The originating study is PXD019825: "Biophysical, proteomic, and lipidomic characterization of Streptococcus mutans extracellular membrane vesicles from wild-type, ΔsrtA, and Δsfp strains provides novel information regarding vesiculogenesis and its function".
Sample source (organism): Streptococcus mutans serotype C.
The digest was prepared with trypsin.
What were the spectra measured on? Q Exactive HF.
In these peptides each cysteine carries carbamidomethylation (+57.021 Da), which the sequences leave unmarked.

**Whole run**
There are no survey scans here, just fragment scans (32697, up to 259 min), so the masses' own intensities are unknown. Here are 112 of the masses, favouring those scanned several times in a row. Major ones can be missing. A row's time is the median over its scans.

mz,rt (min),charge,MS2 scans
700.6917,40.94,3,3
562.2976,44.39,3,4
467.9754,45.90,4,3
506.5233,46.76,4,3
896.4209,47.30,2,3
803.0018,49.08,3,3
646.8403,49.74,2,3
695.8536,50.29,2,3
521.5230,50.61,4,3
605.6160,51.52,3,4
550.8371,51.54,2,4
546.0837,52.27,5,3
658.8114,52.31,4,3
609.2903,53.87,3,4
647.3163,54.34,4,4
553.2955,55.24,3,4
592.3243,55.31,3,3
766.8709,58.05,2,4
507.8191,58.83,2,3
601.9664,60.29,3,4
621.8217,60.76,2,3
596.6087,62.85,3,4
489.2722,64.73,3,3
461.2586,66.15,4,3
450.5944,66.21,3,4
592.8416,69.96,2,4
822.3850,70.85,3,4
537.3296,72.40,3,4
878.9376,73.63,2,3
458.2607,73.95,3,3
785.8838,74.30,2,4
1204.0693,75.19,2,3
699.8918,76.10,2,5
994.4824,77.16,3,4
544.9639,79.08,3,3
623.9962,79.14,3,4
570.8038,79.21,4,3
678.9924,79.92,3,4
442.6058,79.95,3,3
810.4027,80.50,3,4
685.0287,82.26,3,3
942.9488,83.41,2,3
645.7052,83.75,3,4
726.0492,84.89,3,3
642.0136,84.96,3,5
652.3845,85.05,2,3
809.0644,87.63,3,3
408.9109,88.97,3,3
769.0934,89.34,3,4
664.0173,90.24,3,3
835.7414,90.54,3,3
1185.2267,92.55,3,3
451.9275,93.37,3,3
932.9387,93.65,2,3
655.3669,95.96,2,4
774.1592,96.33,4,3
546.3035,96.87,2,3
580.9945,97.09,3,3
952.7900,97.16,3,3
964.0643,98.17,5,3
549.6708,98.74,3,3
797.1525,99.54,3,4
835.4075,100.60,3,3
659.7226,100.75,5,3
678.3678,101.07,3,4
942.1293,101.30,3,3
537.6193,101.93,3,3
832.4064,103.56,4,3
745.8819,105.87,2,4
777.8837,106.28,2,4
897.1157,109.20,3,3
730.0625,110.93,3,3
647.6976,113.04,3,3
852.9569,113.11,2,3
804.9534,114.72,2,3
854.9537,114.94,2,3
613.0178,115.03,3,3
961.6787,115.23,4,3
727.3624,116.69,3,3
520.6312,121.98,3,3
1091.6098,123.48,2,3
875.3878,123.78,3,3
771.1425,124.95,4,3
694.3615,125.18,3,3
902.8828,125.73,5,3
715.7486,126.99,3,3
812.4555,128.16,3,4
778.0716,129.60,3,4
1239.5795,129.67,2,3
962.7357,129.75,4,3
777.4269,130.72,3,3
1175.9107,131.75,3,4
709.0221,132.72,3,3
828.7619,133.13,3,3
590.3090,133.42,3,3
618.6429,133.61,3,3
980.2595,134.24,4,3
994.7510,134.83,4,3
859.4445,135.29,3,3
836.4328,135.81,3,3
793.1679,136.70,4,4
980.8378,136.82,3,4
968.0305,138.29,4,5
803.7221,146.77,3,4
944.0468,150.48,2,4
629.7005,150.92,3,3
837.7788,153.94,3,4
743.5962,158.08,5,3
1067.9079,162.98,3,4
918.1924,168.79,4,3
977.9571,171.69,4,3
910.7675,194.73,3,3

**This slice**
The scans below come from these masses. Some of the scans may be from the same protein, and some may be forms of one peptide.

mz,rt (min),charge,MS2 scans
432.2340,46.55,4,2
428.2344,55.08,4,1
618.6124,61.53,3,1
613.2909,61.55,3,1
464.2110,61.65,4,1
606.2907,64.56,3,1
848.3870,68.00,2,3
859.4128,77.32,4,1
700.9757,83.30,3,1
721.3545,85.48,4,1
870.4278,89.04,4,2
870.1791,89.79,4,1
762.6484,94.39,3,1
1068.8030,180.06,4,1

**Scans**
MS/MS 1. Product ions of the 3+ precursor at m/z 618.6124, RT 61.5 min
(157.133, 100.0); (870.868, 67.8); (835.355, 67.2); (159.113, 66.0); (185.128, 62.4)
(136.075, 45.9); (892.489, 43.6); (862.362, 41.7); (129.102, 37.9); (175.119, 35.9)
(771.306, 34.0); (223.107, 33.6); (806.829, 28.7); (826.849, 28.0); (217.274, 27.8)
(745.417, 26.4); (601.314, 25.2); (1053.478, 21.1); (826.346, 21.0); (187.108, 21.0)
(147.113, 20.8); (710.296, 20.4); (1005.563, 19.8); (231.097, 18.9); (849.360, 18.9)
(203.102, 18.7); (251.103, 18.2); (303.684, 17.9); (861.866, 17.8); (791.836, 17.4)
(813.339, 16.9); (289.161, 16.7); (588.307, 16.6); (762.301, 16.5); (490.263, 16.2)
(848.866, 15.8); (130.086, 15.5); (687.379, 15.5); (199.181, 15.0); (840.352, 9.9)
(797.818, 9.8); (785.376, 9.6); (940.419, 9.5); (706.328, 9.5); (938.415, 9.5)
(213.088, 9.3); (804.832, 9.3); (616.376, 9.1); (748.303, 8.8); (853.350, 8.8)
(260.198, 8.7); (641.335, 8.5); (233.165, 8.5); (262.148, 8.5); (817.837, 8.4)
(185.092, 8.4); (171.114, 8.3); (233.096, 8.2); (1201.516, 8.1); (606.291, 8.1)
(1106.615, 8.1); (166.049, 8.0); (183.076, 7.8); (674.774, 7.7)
Assignment: LASYLTSAESQENQFK plus a calcium ion in place of two protons (+37.947 Da), site not determined (doubtful)
Protein: Maltose/maltodextrin ABC transporter, sugar-binding protein MalX (malX, Q8DT28), if the peptide is right
Fragment assignments:
147.113	y1
710.296	y12++
791.836	y13++
835.355	y14++
870.868	y15++
185.128	b2
129.102	y1-H2O
130.086	y1-NH3
826.346	y14-H2O++
826.849	y14-NH3++
861.866	y15-H2O++
862.362	y15-NH3++
157.133	a2
136.075	Y immonium

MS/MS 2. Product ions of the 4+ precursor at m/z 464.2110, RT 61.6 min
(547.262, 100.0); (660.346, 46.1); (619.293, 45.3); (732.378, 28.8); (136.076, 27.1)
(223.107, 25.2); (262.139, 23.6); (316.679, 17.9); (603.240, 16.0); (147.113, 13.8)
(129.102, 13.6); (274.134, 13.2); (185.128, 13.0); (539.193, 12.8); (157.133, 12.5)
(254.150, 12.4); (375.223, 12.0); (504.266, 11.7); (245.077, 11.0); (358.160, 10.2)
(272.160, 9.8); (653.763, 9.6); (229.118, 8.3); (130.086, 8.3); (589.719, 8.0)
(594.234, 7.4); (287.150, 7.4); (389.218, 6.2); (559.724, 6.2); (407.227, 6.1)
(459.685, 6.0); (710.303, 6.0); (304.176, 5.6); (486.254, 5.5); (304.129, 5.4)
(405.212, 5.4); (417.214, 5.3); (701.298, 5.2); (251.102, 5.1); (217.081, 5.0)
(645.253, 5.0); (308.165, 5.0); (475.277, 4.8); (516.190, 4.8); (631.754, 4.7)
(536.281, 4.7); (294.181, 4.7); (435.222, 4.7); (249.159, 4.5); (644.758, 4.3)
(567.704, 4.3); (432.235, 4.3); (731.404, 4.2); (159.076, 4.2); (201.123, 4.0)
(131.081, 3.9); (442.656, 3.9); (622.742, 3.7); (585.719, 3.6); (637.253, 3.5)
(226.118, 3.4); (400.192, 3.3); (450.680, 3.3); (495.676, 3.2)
Assignment: LASYLTSAESQENQFK with a calcium ion in place of two protons (+37.947 Da) (unlocalised) (fairly confident)
Protein: Maltose/maltodextrin ABC transporter, sugar-binding protein MalX (malX, Q8DT28)
Fragment assignments:
147.113	y1
294.181	y2
536.281	y4
459.685	y7++
559.724	y9++
603.240	y10++
653.763	y11++
710.303	y12++
185.128	b2
272.160	b3
435.222	b4
129.102	y1-H2O
130.086	y1-NH3
405.212	y3-NH3
450.680	y7-H2O++
594.234	y10-H2O++
644.758	y11-H2O++
645.253	y11-NH3++
701.298	y12-H2O++
254.150	b3-H2O
417.214	b4-H2O
157.133	a2
407.227	a4
136.076	Y immonium

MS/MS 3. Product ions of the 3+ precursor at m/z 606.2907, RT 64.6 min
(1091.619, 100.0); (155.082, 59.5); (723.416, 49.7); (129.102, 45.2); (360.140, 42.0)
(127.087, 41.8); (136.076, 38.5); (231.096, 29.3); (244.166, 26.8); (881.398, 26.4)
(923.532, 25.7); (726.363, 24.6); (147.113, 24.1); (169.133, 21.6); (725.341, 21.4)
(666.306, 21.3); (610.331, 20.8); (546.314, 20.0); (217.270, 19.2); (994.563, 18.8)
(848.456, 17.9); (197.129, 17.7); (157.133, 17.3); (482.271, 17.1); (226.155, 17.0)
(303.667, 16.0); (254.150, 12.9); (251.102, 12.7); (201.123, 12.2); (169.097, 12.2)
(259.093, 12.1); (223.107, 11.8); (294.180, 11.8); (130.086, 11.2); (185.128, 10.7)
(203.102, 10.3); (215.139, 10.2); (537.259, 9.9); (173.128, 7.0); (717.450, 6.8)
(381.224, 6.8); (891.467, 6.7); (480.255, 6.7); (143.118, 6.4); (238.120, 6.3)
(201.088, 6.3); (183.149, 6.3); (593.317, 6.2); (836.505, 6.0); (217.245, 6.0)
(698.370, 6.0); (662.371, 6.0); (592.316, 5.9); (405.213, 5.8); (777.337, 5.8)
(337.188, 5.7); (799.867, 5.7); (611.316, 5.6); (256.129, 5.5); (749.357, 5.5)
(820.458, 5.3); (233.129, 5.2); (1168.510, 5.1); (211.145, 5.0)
Compared with scan 2, the neutral mass is about 36.96 Da lighter. The peaks in common include scan 2's b2, y1 and y2.
Assignment: LASYLTSAESQEN[Deamidated]QFK (leaning); or LASYLTSAESQENQ[Deamidated]FK (doubtful)
Protein: Maltose/maltodextrin ABC transporter, sugar-binding protein MalX (malX, Q8DT28)
Fragment assignments for the leading candidate:
147.113	y1
294.180	y2
537.259	y4
666.306	y5
881.398	y7
1168.510	y10
185.128	b2
129.102	y1-H2O
130.086	y1-NH3
405.213	y3-NH3
777.337	y6-NH3
254.150	b3-H2O
157.133	a2
244.166	a3
136.076	Y immonium

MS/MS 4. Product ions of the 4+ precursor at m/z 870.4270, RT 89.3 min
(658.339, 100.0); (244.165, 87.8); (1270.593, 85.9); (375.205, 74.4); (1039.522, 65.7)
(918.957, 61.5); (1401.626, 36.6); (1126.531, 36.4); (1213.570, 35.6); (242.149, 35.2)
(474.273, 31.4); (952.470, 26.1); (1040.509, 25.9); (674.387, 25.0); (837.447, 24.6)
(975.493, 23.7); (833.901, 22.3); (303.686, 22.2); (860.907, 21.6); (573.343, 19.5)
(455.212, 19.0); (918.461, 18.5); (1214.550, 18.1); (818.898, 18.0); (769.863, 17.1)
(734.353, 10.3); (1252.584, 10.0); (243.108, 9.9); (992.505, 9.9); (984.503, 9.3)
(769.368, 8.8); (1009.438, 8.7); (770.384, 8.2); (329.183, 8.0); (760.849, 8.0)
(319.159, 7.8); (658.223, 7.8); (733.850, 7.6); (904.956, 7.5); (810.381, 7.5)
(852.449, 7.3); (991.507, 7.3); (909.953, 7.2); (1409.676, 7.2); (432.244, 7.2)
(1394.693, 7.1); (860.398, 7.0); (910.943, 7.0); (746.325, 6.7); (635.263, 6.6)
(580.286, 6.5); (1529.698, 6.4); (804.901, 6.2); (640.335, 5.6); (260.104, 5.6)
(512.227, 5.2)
Assignment: TVQNSDTVKN[Deamidated]HELAQAVIQMGSSSDYTVVMPK (leaning); or TVQN[Deamidated]SDTVKNHELAQAVIQMGSSSDYTVVMPK (doubtful)
Protein: Maltose/maltodextrin ABC transporter, sugar-binding protein MalX (malX, Q8DT28)
Fragment assignments for the leading candidate:
244.165	y2
375.205	y3
474.273	y4
573.343	y5
674.387	y6
837.447	y7
952.470	y8
1039.522	y9
1126.531	y10
1213.570	y11
1270.593	y12
1401.626	y13
1529.698	y14
329.183	b3
746.325	b7
734.353	b13++
769.863	b14++
833.901	b15++
918.957	b17++
975.493	b18++
1252.584	y12-H2O
860.398	b16-H2O++
860.907	b16-NH3++
909.953	b17-H2O++
242.149	IQ internal
243.108	QN internal
260.104	QM internal

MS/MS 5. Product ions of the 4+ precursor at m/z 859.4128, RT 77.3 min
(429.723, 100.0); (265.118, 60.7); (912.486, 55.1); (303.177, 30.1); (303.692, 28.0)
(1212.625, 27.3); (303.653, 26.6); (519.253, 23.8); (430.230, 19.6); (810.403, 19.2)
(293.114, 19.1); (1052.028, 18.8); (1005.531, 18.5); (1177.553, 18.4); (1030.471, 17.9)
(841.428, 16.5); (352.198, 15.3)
Assignment: VTTDQNHFSGGTSIEQLKQWFGDPNKSEQR (tentative)
Protein: DUF3862 domain-containing protein (SMU_1196c, Q8DTX1), if the peptide is right
Fragment assignments:
303.177	y2
519.253	y4
429.723	y7++
1177.553	y10
810.403	y13++
1052.028	y17++
1030.471	b9
841.428	y7-NH3

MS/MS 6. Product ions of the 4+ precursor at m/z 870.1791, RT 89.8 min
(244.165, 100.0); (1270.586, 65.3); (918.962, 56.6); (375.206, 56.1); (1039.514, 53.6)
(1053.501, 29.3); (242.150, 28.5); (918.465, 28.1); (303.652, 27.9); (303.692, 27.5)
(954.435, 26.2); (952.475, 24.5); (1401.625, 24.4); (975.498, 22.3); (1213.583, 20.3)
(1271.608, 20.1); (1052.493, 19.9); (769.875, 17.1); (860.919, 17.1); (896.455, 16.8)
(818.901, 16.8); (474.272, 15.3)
Assignment: TVQNSDTVKNHELAQAVIQMGSSSDYTVVMPK (fairly confident)
Protein: Maltose/maltodextrin ABC transporter, sugar-binding protein MalX (malX, Q8DT28)
Fragment assignments:
244.165	y2
375.206	y3
474.272	y4
952.475	y8
1039.514	y9
1213.583	y11
1270.586	y12
1401.625	y13
918.465	b17++
242.150	IQ internal
918.962	b17++ 13C

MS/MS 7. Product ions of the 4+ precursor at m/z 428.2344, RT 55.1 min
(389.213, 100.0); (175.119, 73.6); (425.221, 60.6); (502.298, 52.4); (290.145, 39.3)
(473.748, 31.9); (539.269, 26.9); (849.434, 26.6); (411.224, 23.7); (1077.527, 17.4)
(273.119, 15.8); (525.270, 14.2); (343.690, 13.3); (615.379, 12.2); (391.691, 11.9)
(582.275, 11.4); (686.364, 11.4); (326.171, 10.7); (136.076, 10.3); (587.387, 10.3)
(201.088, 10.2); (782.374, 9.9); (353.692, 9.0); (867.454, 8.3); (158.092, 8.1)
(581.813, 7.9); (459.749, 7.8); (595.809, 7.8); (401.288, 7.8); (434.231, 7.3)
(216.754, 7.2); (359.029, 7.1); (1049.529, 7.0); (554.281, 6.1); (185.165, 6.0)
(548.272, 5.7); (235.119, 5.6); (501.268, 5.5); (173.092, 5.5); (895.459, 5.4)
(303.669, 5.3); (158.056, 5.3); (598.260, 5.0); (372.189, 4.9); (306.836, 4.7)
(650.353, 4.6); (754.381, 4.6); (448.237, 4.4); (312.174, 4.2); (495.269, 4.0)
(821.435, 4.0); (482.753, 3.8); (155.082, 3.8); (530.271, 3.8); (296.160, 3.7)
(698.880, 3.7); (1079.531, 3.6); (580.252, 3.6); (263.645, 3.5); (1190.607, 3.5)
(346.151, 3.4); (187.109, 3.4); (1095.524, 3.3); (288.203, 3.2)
Assignment: EALPHRYPMLLVDR (confident)
Protein: 3-hydroxyacyl-[acyl-carrier-protein] dehydratase FabZ (fabZ, A0AAX1K2D6)
Fragment assignments:
175.119	y1
290.145	y2
389.213	y3
502.298	y4
615.379	y5
581.813	y9++
650.353	y10++
698.880	y11++
201.088	b2
411.224	b4
548.272	b5
867.454	b7
434.231	b7++
482.753	b8++
1095.524	b9
158.092	y1-NH3
273.119	y2-NH3
372.189	y3-NH3
296.160	b3-H2O
530.271	b5-H2O
686.364	b6-H2O
343.690	b6-H2O++
849.434	b7-H2O
425.221	b7-H2O++
473.748	b8-H2O++
1077.527	b9-H2O
539.269	b9-H2O++
1190.607	b10-H2O
595.809	b10-H2O++
173.092	a2
235.119	PH internal
554.281	PHRY internal
782.374	PHRYPM internal
136.076	Y immonium

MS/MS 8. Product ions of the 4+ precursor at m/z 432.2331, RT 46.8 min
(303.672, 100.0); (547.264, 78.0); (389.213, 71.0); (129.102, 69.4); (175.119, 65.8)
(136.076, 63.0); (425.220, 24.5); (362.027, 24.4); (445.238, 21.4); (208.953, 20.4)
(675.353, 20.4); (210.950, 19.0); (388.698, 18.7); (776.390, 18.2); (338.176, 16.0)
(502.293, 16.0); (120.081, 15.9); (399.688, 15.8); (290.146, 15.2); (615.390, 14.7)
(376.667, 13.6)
Relative to scan 7, the neutral mass is about 15.99 Da heavier. The peaks in common include scan 7's y1, y2, y3, y4 and y5.
Assignment: EALPHRYPM[Oxidation]LLVDR (fairly confident)
Protein: 3-hydroxyacyl-[acyl-carrier-protein] dehydratase FabZ (fabZ, A0AAX1K2D6)
Fragment assignments:
175.119	y1
290.146	y2
389.213	y3
502.293	y4
615.390	y5
776.390	b13++
425.220	b7-H2O++
547.264	b9-H2O++
136.076	Y immonium

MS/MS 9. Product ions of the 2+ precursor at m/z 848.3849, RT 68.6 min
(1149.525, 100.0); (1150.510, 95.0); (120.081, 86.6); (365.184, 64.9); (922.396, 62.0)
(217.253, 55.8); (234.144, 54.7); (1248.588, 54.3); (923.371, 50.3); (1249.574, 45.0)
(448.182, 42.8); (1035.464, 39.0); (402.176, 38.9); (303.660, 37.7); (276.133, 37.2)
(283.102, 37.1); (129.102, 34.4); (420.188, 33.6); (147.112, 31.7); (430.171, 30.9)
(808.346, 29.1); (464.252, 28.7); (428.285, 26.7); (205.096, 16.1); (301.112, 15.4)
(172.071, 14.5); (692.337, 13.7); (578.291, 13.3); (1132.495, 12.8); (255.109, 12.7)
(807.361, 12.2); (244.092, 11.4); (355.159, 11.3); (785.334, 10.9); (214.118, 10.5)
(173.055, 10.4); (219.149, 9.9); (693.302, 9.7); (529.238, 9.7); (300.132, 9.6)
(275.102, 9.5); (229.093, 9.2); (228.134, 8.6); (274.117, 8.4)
Assignment: GN[Deamidated]AGFVNLDDNNVMSK (fairly confident)
Protein: Maltose/maltodextrin ABC transporter, sugar-binding protein MalX (malX, Q8DT28)
Fragment assignments:
147.112	y1
234.144	y2
365.184	y3
464.252	y4
578.291	y5
692.337	y6
807.361	y7
922.396	y8
1035.464	y9
1149.525	y10
1248.588	y11
173.055	b2
244.092	b3
301.112	b4
448.182	b5
129.102	y1-H2O
1132.495	y10-NH3
283.102	b4-H2O
430.171	b5-H2O
529.238	b6-H2O
420.188	a5
205.096	GF internal
214.118	VN internal
228.134	NL internal
229.093	NN internal
276.133	AGF internal
120.081	F immonium

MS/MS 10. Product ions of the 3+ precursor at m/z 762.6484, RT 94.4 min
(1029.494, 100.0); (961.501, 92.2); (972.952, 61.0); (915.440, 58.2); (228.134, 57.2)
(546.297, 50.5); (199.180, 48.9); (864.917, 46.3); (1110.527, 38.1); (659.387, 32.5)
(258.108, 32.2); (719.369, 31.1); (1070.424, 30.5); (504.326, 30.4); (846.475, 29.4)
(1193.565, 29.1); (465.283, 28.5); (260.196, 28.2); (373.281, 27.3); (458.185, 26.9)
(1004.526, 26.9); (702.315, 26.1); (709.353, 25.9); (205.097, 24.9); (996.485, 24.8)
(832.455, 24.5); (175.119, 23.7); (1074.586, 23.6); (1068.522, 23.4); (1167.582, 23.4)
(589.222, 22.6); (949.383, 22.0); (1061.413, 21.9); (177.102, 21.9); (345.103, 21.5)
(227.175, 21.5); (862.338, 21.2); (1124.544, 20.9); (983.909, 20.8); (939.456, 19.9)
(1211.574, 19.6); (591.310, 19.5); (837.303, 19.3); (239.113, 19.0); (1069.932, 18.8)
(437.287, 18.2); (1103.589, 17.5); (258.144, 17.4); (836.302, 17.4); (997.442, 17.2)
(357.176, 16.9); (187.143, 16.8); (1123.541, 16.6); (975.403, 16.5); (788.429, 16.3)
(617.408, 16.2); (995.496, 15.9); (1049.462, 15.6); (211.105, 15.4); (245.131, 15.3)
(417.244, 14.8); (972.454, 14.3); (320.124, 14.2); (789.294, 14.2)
Assignment: FGDGSVASFESGPWDYEAAQK and a calcium ion in place of two protons (+37.947 Da), position not fixed by the fragments (tentative)
Protein: Maltose/maltodextrin ABC transporter, sugar-binding protein MalX (malX, Q8DT28), if the peptide is right
Fragment assignments:
417.244	y4
709.353	y6
862.338	y7
983.909	y18++
1069.932	y20++
205.097	b2
320.124	b3
258.144	y2-NH3
975.403	y18-NH3++
1061.413	y20-NH3++
177.102	a2
1070.424	y20++ 13C

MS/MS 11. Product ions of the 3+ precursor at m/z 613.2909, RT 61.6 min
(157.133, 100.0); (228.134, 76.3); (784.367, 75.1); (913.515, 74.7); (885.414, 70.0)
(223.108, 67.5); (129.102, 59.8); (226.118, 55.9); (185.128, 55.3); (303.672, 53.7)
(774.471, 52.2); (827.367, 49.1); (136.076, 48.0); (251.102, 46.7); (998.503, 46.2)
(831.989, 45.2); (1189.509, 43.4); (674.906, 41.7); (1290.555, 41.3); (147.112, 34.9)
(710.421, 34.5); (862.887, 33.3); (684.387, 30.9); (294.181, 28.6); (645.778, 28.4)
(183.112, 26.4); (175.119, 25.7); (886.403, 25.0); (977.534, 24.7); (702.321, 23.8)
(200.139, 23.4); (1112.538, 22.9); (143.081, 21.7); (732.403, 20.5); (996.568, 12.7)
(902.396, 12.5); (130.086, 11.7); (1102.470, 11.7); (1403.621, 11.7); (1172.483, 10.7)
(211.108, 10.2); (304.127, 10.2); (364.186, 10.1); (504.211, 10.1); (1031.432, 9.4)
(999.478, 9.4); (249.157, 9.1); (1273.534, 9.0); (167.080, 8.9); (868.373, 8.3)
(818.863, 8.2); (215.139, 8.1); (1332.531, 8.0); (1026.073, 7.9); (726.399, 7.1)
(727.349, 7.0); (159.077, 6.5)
Relative to scan 2, this peptide measures about 15.96 Da lighter. The peaks in common include scan 2's b2, y1 and y2. Shifted by that mass, divided by the ion's charge: scan 2's y11++ to 645.778, y12++ to 702.321.
Assignment: LASYLTSAESQENQFK + a sodium ion in place of a proton (+21.982 Da) (site open) (fairly confident)
Protein: Maltose/maltodextrin ABC transporter, sugar-binding protein MalX (malX, Q8DT28)
Fragment assignments:
147.112	y1
294.181	y2
902.396	y7
1031.432	y8
1102.470	y9
1189.509	y10
1290.555	y11
645.778	y11++
1403.621	y12
702.321	y12++
827.367	y14++
862.887	y15++
185.128	b2
129.102	y1-H2O
130.086	y1-NH3
1172.483	y10-NH3
1273.534	y11-NH3
818.863	y14-NH3++
157.133	a2
364.186	SYL internal
136.076	Y immonium

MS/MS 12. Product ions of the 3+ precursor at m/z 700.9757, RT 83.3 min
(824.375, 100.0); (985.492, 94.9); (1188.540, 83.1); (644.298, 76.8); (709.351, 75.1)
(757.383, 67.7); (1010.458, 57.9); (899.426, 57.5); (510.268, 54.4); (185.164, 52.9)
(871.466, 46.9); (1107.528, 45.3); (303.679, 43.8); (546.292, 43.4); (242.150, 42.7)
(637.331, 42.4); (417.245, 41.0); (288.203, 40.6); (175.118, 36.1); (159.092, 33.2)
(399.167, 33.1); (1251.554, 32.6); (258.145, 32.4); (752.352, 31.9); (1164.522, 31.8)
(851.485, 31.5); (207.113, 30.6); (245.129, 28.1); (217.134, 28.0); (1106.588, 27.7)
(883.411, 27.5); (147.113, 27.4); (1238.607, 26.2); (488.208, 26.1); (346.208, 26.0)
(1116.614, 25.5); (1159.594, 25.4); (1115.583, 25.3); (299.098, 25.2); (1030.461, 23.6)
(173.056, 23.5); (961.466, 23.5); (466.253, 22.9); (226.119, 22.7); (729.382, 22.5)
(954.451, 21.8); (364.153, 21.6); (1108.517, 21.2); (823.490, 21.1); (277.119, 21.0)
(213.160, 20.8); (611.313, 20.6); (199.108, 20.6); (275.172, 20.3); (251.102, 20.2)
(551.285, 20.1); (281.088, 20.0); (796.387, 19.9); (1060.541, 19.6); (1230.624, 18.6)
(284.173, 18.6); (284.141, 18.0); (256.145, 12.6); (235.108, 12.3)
Assignment: GDGSVASFESGPWDYEAAQK (confident)
Protein: Maltose/maltodextrin ABC transporter, sugar-binding protein MalX (malX, Q8DT28)
Fragment assignments:
147.113	y1
275.172	y2
346.208	y3
417.245	y4
546.292	y5
709.351	y6
824.375	y7
1010.458	y8
1107.528	y9
1164.522	y10
1251.554	y11
173.056	b2
258.145	y2-NH3
299.098	b4-H2O
364.153	SFE internal
399.167	PWD internal
159.092	W immonium

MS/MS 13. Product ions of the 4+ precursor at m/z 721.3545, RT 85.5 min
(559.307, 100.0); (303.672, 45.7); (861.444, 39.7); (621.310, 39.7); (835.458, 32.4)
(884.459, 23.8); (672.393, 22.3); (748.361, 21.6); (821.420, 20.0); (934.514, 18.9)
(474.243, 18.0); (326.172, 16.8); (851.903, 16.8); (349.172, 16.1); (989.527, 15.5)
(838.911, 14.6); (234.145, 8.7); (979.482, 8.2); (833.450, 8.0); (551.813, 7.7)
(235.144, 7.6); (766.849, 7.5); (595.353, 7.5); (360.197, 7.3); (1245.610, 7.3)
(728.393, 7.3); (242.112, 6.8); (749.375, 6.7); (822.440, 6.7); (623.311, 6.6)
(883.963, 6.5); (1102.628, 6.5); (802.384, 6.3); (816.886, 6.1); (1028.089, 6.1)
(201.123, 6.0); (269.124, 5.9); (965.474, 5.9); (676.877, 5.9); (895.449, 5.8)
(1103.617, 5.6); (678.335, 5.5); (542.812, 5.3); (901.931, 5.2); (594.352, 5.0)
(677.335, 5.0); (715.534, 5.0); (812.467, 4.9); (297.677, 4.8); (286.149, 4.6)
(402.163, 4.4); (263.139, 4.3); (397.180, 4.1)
Assignment: unknown

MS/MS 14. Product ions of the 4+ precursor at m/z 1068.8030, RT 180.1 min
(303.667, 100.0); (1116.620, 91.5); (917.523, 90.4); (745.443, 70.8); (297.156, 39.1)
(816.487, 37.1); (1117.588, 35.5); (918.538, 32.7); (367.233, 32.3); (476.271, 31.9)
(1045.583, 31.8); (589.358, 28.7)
Assignment: NVTINEPFFNGHFPQYPVMPGVLIMEALAQTAGVLELSK (tentative)
Protein: 3-hydroxyacyl-[acyl-carrier-protein] dehydratase FabZ (fabZ, A0AAX1K2D6), if the peptide is right
Fragment assignments:
476.271	y4
589.358	y5
745.443	y7
816.487	y8
917.523	y9
1045.583	y10
1116.620	y11
297.156	b3-H2O
367.233	PGVL internal

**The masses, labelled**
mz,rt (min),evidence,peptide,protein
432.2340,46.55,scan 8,EALPHRYPM[Oxidation]LLVDR,fabZ
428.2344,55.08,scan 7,EALPHRYPMLLVDR,fabZ
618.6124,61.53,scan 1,"LASYLTSAESQENQFK plus a calcium ion in place of two protons (+37.947 Da), site not determined (only a guess)","malX, if the peptide is right"
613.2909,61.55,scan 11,"LASYLTSAESQENQFK and a sodium ion in place of a proton (+21.982 Da), position not fixed by the fragments",malX
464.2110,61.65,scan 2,LASYLTSAESQENQFK with a calcium ion in place of two protons (+37.947 Da); the site is not settled,malX
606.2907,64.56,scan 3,LASYLTSAESQEN[Deamidated]QFK (site uncertain),malX
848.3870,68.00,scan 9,GN[Deamidated]AGFVNLDDNNVMSK,malX
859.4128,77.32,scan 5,VTTDQNHFSGGTSIEQLKQWFGDPNKSEQR (uncertain),"DUF3862 domain-containing protein (Q8DTX1), if the peptide is right"
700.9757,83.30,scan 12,GDGSVASFESGPWDYEAAQK,malX
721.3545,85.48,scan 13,unknown,-
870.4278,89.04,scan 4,TVQNSDTVKN[Deamidated]HELAQAVIQMGSSSDYTVVMPK (site uncertain),malX
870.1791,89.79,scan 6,TVQNSDTVKNHELAQAVIQMGSSSDYTVVMPK,malX
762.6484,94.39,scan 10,FGDGSVASFESGPWDYEAAQK + a calcium ion in place of two protons (+37.947 Da) (site open) (only a guess),"malX, if the peptide is right"
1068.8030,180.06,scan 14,NVTINEPFFNGHFPQYPVMPGVLIMEALAQTAGVLELSK (uncertain),"fabZ, if the peptide is right"

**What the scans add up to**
- Scans 2, 3, 4, 6, 9, 11 and 12: 4 peptides of Maltose/maltodextrin ABC transporter, sugar-binding protein MalX (malX, Q8DT28). These scans cover residues 225-240, 242-261, 314-329 and 341-372 of its 415 residues. Scans 1 and 10 may belong here too.